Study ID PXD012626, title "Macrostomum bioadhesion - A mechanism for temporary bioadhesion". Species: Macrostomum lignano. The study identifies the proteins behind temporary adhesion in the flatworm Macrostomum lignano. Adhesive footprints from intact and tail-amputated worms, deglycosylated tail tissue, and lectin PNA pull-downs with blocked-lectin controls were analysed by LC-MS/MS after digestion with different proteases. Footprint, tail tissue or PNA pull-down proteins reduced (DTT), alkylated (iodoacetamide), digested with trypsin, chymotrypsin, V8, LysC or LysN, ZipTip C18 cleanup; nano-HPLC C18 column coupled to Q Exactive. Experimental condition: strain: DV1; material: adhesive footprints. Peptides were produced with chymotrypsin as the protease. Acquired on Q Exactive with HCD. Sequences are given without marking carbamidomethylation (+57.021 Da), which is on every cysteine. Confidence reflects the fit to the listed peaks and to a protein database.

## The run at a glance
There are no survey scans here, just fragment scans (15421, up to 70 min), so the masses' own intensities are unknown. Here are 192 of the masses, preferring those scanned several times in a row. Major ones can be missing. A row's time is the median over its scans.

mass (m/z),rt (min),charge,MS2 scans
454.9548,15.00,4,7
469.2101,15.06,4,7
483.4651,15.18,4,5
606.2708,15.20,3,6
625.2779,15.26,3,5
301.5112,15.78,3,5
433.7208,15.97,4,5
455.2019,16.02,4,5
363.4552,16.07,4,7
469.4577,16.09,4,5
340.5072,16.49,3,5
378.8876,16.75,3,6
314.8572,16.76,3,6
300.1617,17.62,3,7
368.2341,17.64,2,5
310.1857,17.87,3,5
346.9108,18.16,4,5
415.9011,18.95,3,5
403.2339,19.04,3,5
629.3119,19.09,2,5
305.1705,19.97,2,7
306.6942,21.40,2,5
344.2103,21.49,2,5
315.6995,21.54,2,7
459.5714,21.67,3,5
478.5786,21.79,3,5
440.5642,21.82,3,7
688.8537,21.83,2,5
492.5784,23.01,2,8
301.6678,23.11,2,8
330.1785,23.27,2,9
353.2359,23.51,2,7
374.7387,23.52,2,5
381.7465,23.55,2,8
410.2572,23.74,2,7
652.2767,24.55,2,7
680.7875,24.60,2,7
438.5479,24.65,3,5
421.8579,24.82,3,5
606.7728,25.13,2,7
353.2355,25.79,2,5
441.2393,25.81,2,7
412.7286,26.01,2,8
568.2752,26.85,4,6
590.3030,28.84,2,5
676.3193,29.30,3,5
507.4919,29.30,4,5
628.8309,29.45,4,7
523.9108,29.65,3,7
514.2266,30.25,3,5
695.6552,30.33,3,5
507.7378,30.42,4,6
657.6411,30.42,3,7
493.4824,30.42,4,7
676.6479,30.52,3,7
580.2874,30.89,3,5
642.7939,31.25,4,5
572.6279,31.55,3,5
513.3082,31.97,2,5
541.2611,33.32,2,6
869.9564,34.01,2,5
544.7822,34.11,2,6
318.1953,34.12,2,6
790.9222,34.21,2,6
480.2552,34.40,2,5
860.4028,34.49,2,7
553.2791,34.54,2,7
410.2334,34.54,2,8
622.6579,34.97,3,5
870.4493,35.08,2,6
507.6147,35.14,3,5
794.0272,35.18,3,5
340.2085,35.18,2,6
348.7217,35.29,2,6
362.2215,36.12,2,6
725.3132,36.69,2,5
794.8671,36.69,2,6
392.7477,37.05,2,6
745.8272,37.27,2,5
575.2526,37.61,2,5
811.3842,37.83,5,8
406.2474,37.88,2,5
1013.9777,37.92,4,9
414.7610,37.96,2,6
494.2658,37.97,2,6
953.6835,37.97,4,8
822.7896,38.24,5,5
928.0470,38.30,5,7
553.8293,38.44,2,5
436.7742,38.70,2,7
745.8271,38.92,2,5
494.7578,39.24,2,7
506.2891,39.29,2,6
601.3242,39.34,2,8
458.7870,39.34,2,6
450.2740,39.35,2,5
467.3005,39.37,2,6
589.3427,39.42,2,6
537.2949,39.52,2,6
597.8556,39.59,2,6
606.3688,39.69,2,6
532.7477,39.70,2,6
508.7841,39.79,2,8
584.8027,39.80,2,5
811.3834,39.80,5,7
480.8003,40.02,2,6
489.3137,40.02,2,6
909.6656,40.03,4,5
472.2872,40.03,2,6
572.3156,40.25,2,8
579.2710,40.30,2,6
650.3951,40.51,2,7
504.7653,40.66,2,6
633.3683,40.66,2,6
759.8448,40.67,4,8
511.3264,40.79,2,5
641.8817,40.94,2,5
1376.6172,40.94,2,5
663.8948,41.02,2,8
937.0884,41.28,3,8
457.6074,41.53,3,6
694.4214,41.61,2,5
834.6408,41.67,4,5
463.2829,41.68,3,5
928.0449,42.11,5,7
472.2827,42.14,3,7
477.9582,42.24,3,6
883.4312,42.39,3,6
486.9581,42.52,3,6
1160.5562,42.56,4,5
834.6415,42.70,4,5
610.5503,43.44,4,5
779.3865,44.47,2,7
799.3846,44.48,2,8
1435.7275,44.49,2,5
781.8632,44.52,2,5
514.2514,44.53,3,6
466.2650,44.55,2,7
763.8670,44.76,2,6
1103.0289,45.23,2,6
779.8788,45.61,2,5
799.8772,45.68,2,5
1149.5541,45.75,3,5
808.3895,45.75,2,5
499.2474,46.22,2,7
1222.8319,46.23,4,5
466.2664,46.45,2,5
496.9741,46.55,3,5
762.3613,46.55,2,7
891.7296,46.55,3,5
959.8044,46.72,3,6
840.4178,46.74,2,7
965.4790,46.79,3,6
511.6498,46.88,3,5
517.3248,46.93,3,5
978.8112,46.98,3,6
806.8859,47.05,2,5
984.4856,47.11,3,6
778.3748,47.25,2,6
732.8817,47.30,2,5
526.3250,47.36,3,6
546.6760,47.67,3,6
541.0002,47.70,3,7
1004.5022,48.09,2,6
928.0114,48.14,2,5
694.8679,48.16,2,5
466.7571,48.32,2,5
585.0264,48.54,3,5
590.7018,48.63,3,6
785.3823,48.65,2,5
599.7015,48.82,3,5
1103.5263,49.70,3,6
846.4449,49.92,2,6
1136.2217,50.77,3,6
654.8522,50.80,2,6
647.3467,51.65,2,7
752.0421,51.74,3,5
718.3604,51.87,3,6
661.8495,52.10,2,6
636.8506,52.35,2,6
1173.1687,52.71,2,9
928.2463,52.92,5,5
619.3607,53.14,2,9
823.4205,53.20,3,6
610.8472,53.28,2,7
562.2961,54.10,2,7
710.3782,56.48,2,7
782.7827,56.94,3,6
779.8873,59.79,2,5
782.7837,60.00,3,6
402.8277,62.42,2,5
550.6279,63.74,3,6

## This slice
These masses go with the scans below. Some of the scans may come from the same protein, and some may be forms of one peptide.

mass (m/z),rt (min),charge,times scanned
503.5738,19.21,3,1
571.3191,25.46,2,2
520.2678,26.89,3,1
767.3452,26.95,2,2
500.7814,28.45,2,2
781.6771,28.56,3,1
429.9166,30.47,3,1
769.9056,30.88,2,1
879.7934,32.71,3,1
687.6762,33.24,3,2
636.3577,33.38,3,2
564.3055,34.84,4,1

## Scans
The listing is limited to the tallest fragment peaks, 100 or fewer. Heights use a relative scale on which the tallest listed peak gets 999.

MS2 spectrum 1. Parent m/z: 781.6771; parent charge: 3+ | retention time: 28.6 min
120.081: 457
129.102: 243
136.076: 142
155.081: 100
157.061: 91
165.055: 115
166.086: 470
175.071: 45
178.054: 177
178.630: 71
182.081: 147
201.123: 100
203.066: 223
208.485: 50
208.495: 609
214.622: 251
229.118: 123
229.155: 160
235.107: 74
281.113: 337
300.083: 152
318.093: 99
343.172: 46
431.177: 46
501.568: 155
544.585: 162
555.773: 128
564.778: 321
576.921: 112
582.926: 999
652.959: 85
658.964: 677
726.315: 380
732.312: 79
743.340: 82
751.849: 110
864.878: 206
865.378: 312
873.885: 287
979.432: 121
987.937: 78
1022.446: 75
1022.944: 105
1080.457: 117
Match: RRDGAERTADSSAEEDIDSDF picked at isotope +1
Posterior probability: 90%
Close rivals: none found
Protein: VWFD domain-containing protein (BOX15_Mlig008746g5, A0A267G4B8)
Peak assignments: Imm-F at 120.08; y1 at 166.09; b3++ at 214.62; y2 at 281.11; int DSD-H2O at 300.08; int DSD at 318.09; b6++ at 343.17; int DIDS at 431.18; b10-H2O++ at 555.77; b10++ at 564.78; b14-NH3++ at 743.34; b14++ at 751.85; b16-H2O++ at 864.88; b16-NH3++ at 865.38; b16++ at 873.89; b18-NH3++ at 979.43; b18++ at 987.94; b19-H2O++ at 1022.45; b19-NH3++ at 1022.94; b20-NH3++ at 1080.46

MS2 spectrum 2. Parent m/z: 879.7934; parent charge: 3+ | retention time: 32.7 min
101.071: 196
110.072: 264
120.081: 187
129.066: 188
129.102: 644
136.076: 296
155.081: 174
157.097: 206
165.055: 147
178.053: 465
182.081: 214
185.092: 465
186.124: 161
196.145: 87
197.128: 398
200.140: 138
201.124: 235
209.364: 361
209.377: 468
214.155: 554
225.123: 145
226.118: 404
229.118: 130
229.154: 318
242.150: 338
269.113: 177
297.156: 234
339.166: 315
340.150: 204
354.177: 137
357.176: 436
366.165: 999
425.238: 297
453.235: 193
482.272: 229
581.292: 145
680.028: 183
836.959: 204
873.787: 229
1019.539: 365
Match: QLDIEPQAGKPEITIVRSSAHPSY picked at isotope +1
Posterior probability: 90%
Close rivals: none found
Protein: VWFD domain-containing protein (BOX15_Mlig008746g5, A0A267G4B8)
Peak assignments: a1 at 101.07; Imm-H at 110.07; int AG at 129.07; Imm-Y at 136.08; int PS-CO at 157.10; y1 at 182.08; int PS at 185.09; int GK at 186.12; int LD-CO at 201.12; a2 at 214.16; b2-NH3 at 225.12; int PQ at 226.12; int LD at 229.12; b2 at 242.15; y2 at 269.11; int PQA at 297.16; b3-H2O at 339.17; b3-NH3 at 340.15; int PQAG at 354.18; b3 at 357.18; y3 at 366.17; b4-NH3 at 453.24; int PQAGK at 482.27; b5-H2O at 581.29; prec-NH3+++ at 873.79; y19++ at 1019.54

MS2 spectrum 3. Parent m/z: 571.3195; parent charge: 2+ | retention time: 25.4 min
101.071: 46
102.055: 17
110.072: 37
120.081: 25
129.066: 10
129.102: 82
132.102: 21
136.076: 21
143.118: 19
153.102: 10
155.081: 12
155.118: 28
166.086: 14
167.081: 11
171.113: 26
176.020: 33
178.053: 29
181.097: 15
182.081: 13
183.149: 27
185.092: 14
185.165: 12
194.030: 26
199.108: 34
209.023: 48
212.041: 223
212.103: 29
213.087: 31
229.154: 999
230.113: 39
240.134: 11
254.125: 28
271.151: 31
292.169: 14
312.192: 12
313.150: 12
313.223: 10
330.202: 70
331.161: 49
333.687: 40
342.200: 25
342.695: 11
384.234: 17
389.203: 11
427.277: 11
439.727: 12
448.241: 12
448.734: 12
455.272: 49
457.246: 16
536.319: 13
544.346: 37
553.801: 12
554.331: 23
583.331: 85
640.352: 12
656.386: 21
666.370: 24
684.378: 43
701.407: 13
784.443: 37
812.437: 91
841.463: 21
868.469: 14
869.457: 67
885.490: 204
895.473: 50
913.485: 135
Match: NRLAQTQTPL
Posterior probability: 99%
Close rivals: none found
Protein: VWFD domain-containing protein (BOX15_Mlig008746g5, A0A267G4B8)
Peak assignments: Imm-Q at 101.07; y1 at 132.10; int TP-CO at 171.11; int TP-H2O at 181.10; int TP at 199.11; int QT-H2O at 212.10; y2 at 229.15; int QT at 230.11; b2-NH3 at 254.13; b2 at 271.15; b5++ at 292.17; y3-H2O at 312.19; int TQT-H2O at 313.15; y3 at 330.20; int TQT at 331.16; b6-H2O++ at 333.69; b6++ at 342.70; b3 at 384.23; a4 at 427.28; b8-H2O++ at 448.24; b8-NH3++ at 448.73; b4 at 455.27; b8++ at 457.25; b5 at 583.33; a6 at 656.39; b6-H2O at 666.37; b6 at 684.38; a7 at 784.44; b7 at 812.44; a8 at 885.49; b8-H2O at 895.47; b8 at 913.49

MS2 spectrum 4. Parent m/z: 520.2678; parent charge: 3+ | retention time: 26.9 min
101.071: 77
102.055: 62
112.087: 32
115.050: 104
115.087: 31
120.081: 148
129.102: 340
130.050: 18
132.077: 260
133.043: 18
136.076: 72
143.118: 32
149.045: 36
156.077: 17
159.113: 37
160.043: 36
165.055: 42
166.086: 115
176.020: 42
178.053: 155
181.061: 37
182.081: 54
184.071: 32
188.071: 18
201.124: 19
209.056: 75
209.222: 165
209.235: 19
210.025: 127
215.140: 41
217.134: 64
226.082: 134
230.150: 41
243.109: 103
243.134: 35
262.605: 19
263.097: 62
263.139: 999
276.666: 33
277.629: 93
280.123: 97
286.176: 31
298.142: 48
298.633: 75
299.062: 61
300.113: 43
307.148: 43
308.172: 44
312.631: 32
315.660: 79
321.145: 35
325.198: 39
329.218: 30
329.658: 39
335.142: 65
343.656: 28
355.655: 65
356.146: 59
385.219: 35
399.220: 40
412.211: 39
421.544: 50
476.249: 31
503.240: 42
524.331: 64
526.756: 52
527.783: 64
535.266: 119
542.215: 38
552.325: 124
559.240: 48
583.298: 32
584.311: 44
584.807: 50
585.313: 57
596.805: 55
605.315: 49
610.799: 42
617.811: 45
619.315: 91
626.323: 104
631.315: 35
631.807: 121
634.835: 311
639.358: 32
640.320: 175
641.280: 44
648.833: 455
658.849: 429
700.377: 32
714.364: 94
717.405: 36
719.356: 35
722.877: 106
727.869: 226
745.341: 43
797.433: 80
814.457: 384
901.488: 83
Match: NQCRVSPARVQPF
Posterior probability: 99%
Close rivals: none found
Protein: VWFD domain-containing protein (BOX15_Mlig008746g5, A0A267G4B8)
Peak assignments: Imm-Q at 101.07; Imm-R-NH3 at 112.09; Imm-F at 120.08; Imm-C(cam) at 133.04; y1 at 166.09; b2-NH3 at 226.08; b2 at 243.11; y2 at 263.14; b4++ at 280.12; b5-NH3++ at 321.15; int PAR at 325.20; b5++ at 329.66; y7-NH3++ at 399.22; int CRVS at 503.24; b9-NH3++ at 526.76; b9++ at 535.27; b4-NH3 at 542.22; int PARVQ at 552.33; b4 at 559.24; b10++ at 584.81; b10++ isotope at 585.31; b11-NH3++ at 640.32; b5-NH3 at 641.28; b11++ at 648.83; y11++ at 658.85; y6-NH3 at 700.38; y12-NH3++ at 714.36; y6 at 717.41; y12++ at 722.88; b6 at 745.34; y7-NH3 at 797.43; y7 at 814.46; y8 at 901.49

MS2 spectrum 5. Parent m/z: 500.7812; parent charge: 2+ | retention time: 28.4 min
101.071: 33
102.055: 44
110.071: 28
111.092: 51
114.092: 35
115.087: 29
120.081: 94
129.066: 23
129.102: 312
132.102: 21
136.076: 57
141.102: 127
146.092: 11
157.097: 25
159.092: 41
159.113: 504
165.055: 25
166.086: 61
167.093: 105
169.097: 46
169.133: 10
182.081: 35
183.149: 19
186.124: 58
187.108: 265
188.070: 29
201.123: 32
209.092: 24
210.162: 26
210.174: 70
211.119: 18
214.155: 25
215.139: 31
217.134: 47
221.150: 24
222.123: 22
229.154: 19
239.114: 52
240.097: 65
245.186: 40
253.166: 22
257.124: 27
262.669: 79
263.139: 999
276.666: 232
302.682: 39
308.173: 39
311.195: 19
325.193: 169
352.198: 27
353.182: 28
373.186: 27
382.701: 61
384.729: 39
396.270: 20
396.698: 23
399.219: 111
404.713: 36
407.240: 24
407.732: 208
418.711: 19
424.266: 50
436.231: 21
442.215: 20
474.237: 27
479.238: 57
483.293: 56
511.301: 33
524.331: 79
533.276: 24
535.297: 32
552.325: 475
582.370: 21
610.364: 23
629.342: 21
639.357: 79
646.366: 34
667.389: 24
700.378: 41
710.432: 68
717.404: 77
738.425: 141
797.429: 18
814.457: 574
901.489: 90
Relative to scan 4, the neutral mass is about 558.23 Da lighter. The peaks in common include that scan's y1, y2, y6, y7 and y8. Shifted by that mass: scan 4's b6 to 187.11 (b2 here).
Match: VSPARVQPF
Posterior probability: 99%
Close rivals: none found
Protein: VWFD domain-containing protein (BOX15_Mlig008746g5, A0A267G4B8)
Peak assignments: Imm-Q at 101.07; Imm-F at 120.08; a2 at 159.11; y1 at 166.09; b2-H2O at 169.10; b2 at 187.11; y2 at 263.14; y3-H2O at 373.19; y7-NH3++ at 399.22; y7++ at 407.73; int PARV at 424.27; b5 at 511.30; int PARVQ at 552.33; a6 at 582.37; b6 at 610.36; y5-NH3 at 629.34; y5 at 646.37; y6-NH3 at 700.38; a7 at 710.43; y6 at 717.40; b7 at 738.43; y7-NH3 at 797.43; y7 at 814.46; y8 at 901.49

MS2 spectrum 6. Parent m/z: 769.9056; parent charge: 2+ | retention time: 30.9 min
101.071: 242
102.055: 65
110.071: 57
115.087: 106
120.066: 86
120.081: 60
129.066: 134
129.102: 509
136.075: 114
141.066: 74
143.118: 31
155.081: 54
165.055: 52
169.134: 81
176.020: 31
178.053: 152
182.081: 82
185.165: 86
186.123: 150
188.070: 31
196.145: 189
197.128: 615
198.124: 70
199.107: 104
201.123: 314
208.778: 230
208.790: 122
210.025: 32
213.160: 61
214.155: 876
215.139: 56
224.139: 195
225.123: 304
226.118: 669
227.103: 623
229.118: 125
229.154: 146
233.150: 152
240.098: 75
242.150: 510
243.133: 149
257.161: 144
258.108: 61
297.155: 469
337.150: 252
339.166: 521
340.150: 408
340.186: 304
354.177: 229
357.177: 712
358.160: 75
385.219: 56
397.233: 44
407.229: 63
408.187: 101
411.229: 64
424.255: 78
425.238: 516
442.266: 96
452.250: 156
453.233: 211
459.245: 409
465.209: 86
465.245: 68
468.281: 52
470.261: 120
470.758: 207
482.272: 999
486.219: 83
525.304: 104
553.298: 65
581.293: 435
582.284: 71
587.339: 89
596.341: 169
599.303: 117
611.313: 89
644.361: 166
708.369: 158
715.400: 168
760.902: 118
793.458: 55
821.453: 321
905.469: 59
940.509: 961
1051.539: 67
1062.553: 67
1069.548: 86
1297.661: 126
Match: QLDIEPQAGKPEIT
Posterior probability: 99%
Close rivals: none found
Protein: VWFD domain-containing protein (BOX15_Mlig008746g5, A0A267G4B8)
Peak assignments: a1 at 101.07; y1-H2O at 102.06; y1 at 120.07; int AG at 129.07; int GK at 186.12; int PQ-CO at 198.12; int EP-CO at 199.11; int LD-CO at 201.12; a2 at 214.16; y2-H2O at 215.14; b2-H2O at 224.14; b2-NH3 at 225.12; int PQ at 226.12; int EP at 227.10; int LD at 229.12; y2 at 233.15; b2 at 242.15; int IE at 243.13; int AGK at 257.16; int PQA at 297.16; b3-H2O at 339.17; b3-NH3 at 340.15; int IEP at 340.19; int PQAG at 354.18; b3 at 357.18; int DIE at 358.16; int QAGK at 385.22; a4 at 442.27; b4-H2O at 452.25; b4-NH3 at 453.23; y4 at 459.25; int KPEI at 468.28; b4 at 470.26; y9++ at 470.76; int PQAGK at 482.27; b5-H2O at 581.29; y5 at 587.34; b5 at 599.30; y6 at 644.36; y7 at 715.40; prec-H2O++ at 760.90; y9 at 940.51; y10-H2O at 1051.54; b10-H2O at 1062.55; y10 at 1069.55; y12 at 1297.66

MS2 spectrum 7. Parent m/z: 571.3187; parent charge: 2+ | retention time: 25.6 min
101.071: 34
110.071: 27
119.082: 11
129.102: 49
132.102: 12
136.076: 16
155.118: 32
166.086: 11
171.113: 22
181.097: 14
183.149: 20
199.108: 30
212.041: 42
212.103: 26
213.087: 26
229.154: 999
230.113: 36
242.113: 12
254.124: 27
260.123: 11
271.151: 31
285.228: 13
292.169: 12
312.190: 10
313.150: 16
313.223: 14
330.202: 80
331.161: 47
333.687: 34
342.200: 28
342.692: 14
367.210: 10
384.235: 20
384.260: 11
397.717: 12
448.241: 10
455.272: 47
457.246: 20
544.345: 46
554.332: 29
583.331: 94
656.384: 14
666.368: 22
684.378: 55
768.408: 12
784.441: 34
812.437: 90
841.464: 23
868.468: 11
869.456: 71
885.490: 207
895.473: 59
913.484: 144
Same precursor as scan 3 and at about the same time. The peaks in common include that scan's b6, b6++, b7, b8, b8++, y1, y2 and y3.
Match: NRLAQTQTPL
Posterior probability: 99%
Close rivals: none found
Protein: VWFD domain-containing protein (BOX15_Mlig008746g5, A0A267G4B8)
Peak assignments: Imm-Q at 101.07; y1 at 132.10; int TP-CO at 171.11; int TP-H2O at 181.10; int TP at 199.11; int QT-H2O at 212.10; y2 at 229.15; int QT at 230.11; b2-NH3 at 254.12; b2 at 271.15; b5++ at 292.17; y3-H2O at 312.19; int TQT-H2O at 313.15; y3 at 330.20; int TQT at 331.16; b6-H2O++ at 333.69; b6++ at 342.69; b3-NH3 at 367.21; b3 at 384.24; b7-H2O++ at 397.72; b8-H2O++ at 448.24; b4 at 455.27; b8++ at 457.25; b5 at 583.33; a6 at 656.38; b6-H2O at 666.37; b6 at 684.38; a7 at 784.44; b7 at 812.44; a8 at 885.49; b8-H2O at 895.47; b8 at 913.48

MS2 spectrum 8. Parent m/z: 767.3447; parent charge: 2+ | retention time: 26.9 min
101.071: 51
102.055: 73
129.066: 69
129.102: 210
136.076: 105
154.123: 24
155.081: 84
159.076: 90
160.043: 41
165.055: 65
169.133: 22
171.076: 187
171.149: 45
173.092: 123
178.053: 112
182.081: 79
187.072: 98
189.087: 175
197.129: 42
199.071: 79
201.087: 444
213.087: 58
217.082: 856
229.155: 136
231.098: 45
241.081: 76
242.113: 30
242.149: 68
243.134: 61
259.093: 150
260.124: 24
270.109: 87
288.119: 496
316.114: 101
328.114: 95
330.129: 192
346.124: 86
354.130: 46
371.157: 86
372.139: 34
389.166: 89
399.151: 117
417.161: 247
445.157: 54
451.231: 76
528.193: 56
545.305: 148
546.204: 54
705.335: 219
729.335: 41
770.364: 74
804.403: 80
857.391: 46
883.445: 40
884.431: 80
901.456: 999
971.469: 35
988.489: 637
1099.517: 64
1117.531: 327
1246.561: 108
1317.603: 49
Match: TDAEESPVCREQL
Posterior probability: 99%
Close rivals: none found
Protein: VWFD domain-containing protein (BOX15_Mlig008746g5, A0A267G4B8)
Peak assignments: Imm-Q at 101.07; Imm-E at 102.06; int DA-CO at 159.08; int PV-CO at 169.13; int AE-CO at 173.09; int DA at 187.07; a2 at 189.09; int PV at 197.13; b2-H2O at 199.07; int AE at 201.09; b2 at 217.08; int EE-CO at 231.10; int EE-H2O at 241.08; y2-H2O at 242.15; y2-NH3 at 243.13; int EE at 259.09; a3 at 260.12; b3-H2O at 270.11; b3 at 288.12; int DAE at 316.11; int EES-H2O at 328.11; int AEE at 330.13; int EES at 346.12; a4 at 389.17; b4-H2O at 399.15; b4 at 417.16; int DAEE at 445.16; y7++ at 451.23; b5-H2O at 528.19; y4 at 545.31; b5 at 546.20; y5 at 705.34; int PVCREQ at 770.36; y6 at 804.40; y7-H2O at 883.45; y7-NH3 at 884.43; y7 at 901.46; y8-NH3 at 971.47; y8 at 988.49; y9-H2O at 1099.52; y9 at 1117.53; y11 at 1317.60

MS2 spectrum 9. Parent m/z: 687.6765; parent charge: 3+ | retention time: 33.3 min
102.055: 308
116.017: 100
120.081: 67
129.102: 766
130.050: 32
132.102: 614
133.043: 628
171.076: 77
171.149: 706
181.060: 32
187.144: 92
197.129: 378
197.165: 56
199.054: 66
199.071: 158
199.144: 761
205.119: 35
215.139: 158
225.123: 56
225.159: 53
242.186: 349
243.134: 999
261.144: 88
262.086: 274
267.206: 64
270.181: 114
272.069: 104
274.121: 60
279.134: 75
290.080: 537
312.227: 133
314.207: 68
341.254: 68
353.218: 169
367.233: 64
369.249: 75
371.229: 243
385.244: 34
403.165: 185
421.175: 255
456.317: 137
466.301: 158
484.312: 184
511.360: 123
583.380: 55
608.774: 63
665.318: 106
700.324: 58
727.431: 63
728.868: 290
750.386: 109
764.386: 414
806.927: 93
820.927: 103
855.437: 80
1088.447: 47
Match: VVIKASEVDDREDAICEL
Posterior probability: 99%
Close rivals: none found
Protein: VWFD domain-containing protein (BOX15_Mlig008746g5, A0A267G4B8)
Peak assignments: Imm-E at 102.06; y1 at 132.10; Imm-C(cam) at 133.04; a2 at 171.15; b2 at 199.14; int IK at 242.19; y2-H2O at 243.13; y2 at 261.14; int CE-CO at 262.09; int CE-H2O at 272.07; int IC at 274.12; int CE at 290.08; b3 at 312.23; int VIK at 341.25; y3-H2O at 403.17; y3 at 421.18; b5 at 511.36; b7 at 727.43; b13++ at 728.87; b14++ at 764.39; b15++ at 820.93

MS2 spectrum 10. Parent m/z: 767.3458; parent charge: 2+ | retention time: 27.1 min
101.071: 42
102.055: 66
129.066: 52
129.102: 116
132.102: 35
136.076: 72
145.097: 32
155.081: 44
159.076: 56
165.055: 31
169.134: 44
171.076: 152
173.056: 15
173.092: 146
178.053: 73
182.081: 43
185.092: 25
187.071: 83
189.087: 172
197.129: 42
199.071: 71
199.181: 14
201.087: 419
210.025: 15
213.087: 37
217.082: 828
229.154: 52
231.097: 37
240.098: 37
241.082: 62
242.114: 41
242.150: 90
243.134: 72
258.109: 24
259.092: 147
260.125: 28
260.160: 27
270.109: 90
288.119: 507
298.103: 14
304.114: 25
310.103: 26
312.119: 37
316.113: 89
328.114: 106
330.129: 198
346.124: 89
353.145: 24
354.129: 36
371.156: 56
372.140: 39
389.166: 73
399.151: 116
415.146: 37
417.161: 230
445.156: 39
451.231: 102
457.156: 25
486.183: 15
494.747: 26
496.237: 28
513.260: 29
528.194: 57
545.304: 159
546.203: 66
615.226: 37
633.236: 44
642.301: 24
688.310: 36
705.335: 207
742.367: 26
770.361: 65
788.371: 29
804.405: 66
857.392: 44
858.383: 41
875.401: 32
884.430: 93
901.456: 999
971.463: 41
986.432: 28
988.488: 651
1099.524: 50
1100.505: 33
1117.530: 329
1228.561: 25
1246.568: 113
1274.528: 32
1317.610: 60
Same precursor as scan 8 and at about the same time. The peaks in common include that scan's y4, y5, y6, y7, y7++, y8, y9 and y11.
Match: TDAEESPVCREQL
Posterior probability: 99%
Close rivals: none found
Protein: VWFD domain-containing protein (BOX15_Mlig008746g5, A0A267G4B8)
Peak assignments: Imm-Q at 101.07; Imm-E at 102.06; y1 at 132.10; int DA-CO at 159.08; int PV-CO at 169.13; int AE-CO at 173.09; int SP at 185.09; int DA at 187.07; a2 at 189.09; int PV at 197.13; b2-H2O at 199.07; int AE at 201.09; b2 at 217.08; int EE-CO at 231.10; int EQ-H2O at 240.10; int EE-H2O at 241.08; y2-H2O at 242.15; y2-NH3 at 243.13; int EQ at 258.11; int EE at 259.09; a3 at 260.13; y2 at 260.16; b3-H2O at 270.11; b3 at 288.12; int DAE-H2O at 298.10; int AEE-H2O at 312.12; int DAE at 316.11; int EES-H2O at 328.11; int AEE at 330.13; int EES at 346.12; a4 at 389.17; b4-H2O at 399.15; b4 at 417.16; int DAEE at 445.16; y7++ at 451.23; y8++ at 494.75; int PVCR at 513.26; b5-H2O at 528.19; y4 at 545.30; b5 at 546.20; b6-H2O at 615.23; b6 at 633.24; int PVCRE at 642.30; y5-NH3 at 688.31; y5 at 705.34; int PVCREQ at 770.36; y6 at 804.41; y7-NH3 at 884.43; y7 at 901.46; y8-NH3 at 971.46; y8 at 988.49; y9-H2O at 1099.52; y9-NH3 at 1100.51; y9 at 1117.53; y10-H2O at 1228.56; y10 at 1246.57; b11 at 1274.53; y11 at 1317.61

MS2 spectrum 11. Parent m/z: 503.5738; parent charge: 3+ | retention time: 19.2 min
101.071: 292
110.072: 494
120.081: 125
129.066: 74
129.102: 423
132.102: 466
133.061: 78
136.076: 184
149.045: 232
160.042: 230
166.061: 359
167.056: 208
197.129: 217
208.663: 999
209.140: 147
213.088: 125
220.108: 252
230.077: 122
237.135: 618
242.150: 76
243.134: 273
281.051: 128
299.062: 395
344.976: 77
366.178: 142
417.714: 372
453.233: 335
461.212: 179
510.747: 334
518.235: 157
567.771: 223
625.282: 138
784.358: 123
Match: VHERPAGSADNDQL
Posterior probability: 99%
Close rivals: none found
Protein: VWFD domain-containing protein (BOX15_Mlig008746g5, A0A267G4B8)
Peak assignments: Imm-Q at 101.07; Imm-H at 110.07; int AG at 129.07; y1 at 132.10; a2 at 209.14; int DN at 230.08; b2 at 237.14; y2-H2O at 242.15; y2-NH3 at 243.13; b3 at 366.18; b8++ at 417.71; b9++ at 453.23; b10++ at 510.75; b11++ at 567.77; b12++ at 625.28

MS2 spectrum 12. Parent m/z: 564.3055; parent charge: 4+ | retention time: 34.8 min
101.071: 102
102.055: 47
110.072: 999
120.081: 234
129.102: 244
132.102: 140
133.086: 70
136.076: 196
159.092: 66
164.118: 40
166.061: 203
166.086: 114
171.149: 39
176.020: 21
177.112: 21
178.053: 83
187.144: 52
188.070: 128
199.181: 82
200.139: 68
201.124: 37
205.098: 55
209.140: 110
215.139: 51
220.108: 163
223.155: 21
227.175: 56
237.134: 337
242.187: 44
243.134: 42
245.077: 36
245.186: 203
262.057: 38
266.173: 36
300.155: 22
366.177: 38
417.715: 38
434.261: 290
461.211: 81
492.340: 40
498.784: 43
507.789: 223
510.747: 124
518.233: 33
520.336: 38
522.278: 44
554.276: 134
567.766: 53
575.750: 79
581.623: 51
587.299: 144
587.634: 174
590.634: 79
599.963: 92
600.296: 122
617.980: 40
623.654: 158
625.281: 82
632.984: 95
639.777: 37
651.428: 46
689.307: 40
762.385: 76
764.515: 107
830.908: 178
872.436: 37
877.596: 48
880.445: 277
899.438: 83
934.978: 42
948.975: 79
Compared with scan 11, this peptide measures about 745.49 Da heavier. The peaks in common include that scan's b2, b3, b8++, b10++, b11++, b12++ and y1.
Match: VHERPAGSADNDQLIRHILL
Posterior probability: 99%
Close rivals: none found
Protein: VWFD domain-containing protein (BOX15_Mlig008746g5, A0A267G4B8)
Peak assignments: Imm-Q at 101.07; Imm-E at 102.06; Imm-H at 110.07; y1 at 132.10; a2 at 209.14; y2-H2O at 227.18; b2 at 237.13; y2 at 245.19; b3 at 366.18; b8++ at 417.72; b10++ at 510.75; int LIRH at 520.34; b4 at 522.28; b11++ at 567.77; b16+++ at 587.30; b16+++ isotope at 587.63; b12++ at 625.28; b17+++ at 632.98; y5 at 651.43; b13++ at 689.31; y6 at 764.52; y7 at 877.60; b16++ at 880.45; b17++ at 948.98

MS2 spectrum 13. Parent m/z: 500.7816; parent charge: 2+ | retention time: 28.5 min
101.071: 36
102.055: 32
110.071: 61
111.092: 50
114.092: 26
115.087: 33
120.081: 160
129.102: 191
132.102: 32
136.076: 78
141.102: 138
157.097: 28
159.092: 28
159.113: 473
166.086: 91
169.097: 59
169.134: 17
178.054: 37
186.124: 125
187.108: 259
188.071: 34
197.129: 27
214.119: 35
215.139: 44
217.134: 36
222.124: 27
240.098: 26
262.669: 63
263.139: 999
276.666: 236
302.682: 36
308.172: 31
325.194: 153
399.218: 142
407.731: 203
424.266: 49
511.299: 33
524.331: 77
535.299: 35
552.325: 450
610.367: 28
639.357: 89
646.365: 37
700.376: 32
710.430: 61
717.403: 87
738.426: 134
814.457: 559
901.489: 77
The same precursor as scan 5 and at about the same time. Shared peaks include scan 5's b7, y1, y2, y5, y6, y7, y7++ and y8.
Match: VSPARVQPF
Posterior probability: 99%
Close rivals: none found
Protein: VWFD domain-containing protein (BOX15_Mlig008746g5, A0A267G4B8)
Peak assignments: Imm-Q at 101.07; Imm-F at 120.08; a2 at 159.11; y1 at 166.09; b2-H2O at 169.10; b2 at 187.11; y2 at 263.14; y7-NH3++ at 399.22; y7++ at 407.73; int PARV at 424.27; b5 at 511.30; int PARVQ at 552.33; b6 at 610.37; y5 at 646.37; y6-NH3 at 700.38; a7 at 710.43; y6 at 717.40; b7 at 738.43; y7 at 814.46; y8 at 901.49

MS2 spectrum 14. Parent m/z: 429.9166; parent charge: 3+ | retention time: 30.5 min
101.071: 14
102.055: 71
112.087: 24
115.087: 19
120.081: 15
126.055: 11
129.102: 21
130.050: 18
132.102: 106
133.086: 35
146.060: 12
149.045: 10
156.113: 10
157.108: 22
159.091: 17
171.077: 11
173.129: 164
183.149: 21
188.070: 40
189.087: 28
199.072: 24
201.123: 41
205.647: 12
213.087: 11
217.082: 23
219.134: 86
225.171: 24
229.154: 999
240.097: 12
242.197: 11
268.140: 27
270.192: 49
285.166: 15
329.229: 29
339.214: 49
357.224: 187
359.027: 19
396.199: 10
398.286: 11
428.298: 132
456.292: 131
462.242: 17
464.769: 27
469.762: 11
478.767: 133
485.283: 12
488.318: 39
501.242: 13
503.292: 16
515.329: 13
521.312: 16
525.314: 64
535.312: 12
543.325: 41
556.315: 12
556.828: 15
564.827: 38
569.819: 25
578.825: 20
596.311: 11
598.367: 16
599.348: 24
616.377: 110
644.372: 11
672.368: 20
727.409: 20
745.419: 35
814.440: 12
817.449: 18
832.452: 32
Match: RLSVSEQRISL
Posterior probability: 99%
Close rivals: none found
Protein: VWFD domain-containing protein (BOX15_Mlig008746g5, A0A267G4B8)
Peak assignments: Imm-Q at 101.07; Imm-E at 102.06; Imm-R-NH3 at 112.09; y1 at 132.10; y2-H2O at 201.12; y2 at 219.13; a2 at 242.20; b2 at 270.19; a3 at 329.23; b3-H2O at 339.21; b3 at 357.22; a4 at 428.30; b4 at 456.29; b8-H2O++ at 469.76; b8++ at 478.77; int QRIS at 485.28; y4 at 488.32; int SEQR at 501.24; a5 at 515.33; b5-H2O at 525.31; b9++ at 535.31; b5 at 543.33; b10-H2O++ at 569.82; b10++ at 578.83; y5-H2O at 598.37; y5-NH3 at 599.35; y5 at 616.38; prec++ at 644.37; b6 at 672.37; y6-H2O at 727.41; y6 at 745.42; y7-H2O at 814.44; y7 at 832.45

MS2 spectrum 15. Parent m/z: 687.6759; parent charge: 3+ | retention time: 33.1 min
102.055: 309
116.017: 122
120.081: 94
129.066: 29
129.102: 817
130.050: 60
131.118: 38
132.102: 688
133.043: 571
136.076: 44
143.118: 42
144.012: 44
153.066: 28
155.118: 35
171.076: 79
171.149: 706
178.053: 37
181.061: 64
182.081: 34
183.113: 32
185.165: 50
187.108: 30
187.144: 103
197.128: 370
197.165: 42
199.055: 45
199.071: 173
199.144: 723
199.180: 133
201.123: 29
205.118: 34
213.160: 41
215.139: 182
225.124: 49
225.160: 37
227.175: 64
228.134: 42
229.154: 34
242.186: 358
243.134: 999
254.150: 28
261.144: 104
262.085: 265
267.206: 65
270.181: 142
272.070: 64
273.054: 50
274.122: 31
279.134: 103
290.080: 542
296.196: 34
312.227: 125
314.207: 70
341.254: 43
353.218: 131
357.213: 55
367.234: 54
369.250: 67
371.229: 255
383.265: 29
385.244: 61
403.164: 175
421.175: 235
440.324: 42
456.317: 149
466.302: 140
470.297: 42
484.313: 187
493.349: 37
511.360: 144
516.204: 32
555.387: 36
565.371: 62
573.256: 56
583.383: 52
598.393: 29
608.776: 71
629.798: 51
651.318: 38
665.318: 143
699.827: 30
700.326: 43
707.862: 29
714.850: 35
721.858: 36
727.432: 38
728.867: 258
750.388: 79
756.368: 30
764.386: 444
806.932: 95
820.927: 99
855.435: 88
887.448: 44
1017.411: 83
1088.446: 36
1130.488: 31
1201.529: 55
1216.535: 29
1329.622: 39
Same precursor as scan 9 and at about the same time. Shared peaks include scan 9's b5, b7, b13++, b14++, b15++, y1, y2 and y3.
Match: VVIKASEVDDREDAICEL
Posterior probability: 99%
Close rivals: none found
Protein: VWFD domain-containing protein (BOX15_Mlig008746g5, A0A267G4B8)
Peak assignments: Imm-E at 102.06; y1 at 132.10; Imm-C(cam) at 133.04; a2 at 171.15; b2 at 199.14; y2-H2O at 243.13; y2 at 261.14; b3 at 312.23; int VIK at 341.25; y3-H2O at 403.16; y3 at 421.18; b4 at 440.32; b5-H2O at 493.35; b5 at 511.36; int DDRE at 516.20; b6 at 598.39; b7 at 727.43; b13++ at 728.87; b14++ at 764.39; b15++ at 820.93

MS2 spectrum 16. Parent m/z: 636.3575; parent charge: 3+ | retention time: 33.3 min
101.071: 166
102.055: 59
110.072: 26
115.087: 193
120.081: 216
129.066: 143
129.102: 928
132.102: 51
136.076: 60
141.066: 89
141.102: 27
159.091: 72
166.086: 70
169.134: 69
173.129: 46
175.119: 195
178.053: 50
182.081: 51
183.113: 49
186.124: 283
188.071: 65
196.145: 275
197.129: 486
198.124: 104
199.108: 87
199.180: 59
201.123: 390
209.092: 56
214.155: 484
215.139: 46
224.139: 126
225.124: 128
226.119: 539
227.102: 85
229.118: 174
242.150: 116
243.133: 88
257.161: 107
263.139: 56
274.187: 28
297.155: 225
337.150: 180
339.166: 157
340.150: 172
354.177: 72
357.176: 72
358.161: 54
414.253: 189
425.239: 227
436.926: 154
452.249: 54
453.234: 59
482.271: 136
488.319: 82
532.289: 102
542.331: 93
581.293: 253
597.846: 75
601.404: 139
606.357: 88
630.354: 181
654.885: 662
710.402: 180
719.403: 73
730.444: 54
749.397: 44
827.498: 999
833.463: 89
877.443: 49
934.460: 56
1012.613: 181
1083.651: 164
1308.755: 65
Relative to scan 6, the neutral mass is about 368.25 Da heavier. Recurring here: scan 6's b2 and b3. Moved by the same mass: scan 6's y1 to 488.32 (y4 here), y2 to 601.40 (y5 here), y4 to 827.50 (y7 here), y6 to 1012.61 (y9 here), y7 to 1083.65 (y10 here).
Match: QLDIEPQAGKPEITIVR
Posterior probability: 99%
Close rivals: none found
Protein: VWFD domain-containing protein (BOX15_Mlig008746g5, A0A267G4B8)
Peak assignments: a1 at 101.07; Imm-E at 102.06; int AG at 129.07; y1 at 175.12; int GK at 186.12; int IT-H2O at 197.13; int PQ-CO at 198.12; int EP-CO at 199.11; int LD-CO at 201.12; int EP-H2O at 209.09; a2 at 214.16; int IT at 215.14; b2-H2O at 224.14; b2-NH3 at 225.12; int PQ at 226.12; int EP at 227.10; int LD at 229.12; b2 at 242.15; int IE at 243.13; y2-NH3 at 257.16; y2 at 274.19; int PQA at 297.16; b3-H2O at 339.17; b3-NH3 at 340.15; int PQAG at 354.18; b3 at 357.18; int DIE at 358.16; y7++ at 414.25; b4-H2O at 452.25; b4-NH3 at 453.23; int PQAGK at 482.27; y4 at 488.32; y10++ at 542.33; b5-H2O at 581.29; y11-NH3++ at 597.85; y5 at 601.40; y11++ at 606.36; prec-H2O+++ at 630.35; y12++ at 654.89; y13-H2O++ at 710.40; y13++ at 719.40; y6 at 730.44; y7 at 827.50; y15++ at 833.46; b8-H2O at 877.44; b9-H2O at 934.46; y9 at 1012.61; y10 at 1083.65; y12 at 1308.76

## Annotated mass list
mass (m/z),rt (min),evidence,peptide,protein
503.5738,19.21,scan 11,VHERPAGSADNDQL,VWFD domain-containing protein (A0A267G4B8)
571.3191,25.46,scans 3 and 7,NRLAQTQTPL,VWFD domain-containing protein (A0A267G4B8)
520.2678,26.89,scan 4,NQCRVSPARVQPF,VWFD domain-containing protein (A0A267G4B8)
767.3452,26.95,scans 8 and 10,TDAEESPVCREQL,VWFD domain-containing protein (A0A267G4B8)
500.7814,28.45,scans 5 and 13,VSPARVQPF,VWFD domain-containing protein (A0A267G4B8)
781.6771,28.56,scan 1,RRDGAERTADSSAEEDIDSDF picked at isotope +1,VWFD domain-containing protein (A0A267G4B8)
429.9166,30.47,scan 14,RLSVSEQRISL,VWFD domain-containing protein (A0A267G4B8)
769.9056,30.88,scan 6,QLDIEPQAGKPEIT,VWFD domain-containing protein (A0A267G4B8)
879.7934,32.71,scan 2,QLDIEPQAGKPEITIVRSSAHPSY picked at isotope +1,VWFD domain-containing protein (A0A267G4B8)
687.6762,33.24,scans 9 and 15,VVIKASEVDDREDAICEL,VWFD domain-containing protein (A0A267G4B8)
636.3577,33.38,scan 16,QLDIEPQAGKPEITIVR,VWFD domain-containing protein (A0A267G4B8)
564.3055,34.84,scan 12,VHERPAGSADNDQLIRHILL,VWFD domain-containing protein (A0A267G4B8)

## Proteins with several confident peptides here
- Scans 1, 2, 3, 4, 5, 6, 7, 8, 9, 10, 11, 12, 13, 14, 15 and 16: 12 peptides of VWFD domain-containing protein (BOX15_Mlig008746g5, A0A267G4B8). These scans cover residues 1852-1869, 1893-1905, 1910-1922, 1942-1951, 1970-1989, 2018-2049 and 2057-2080 of its 2152 residues.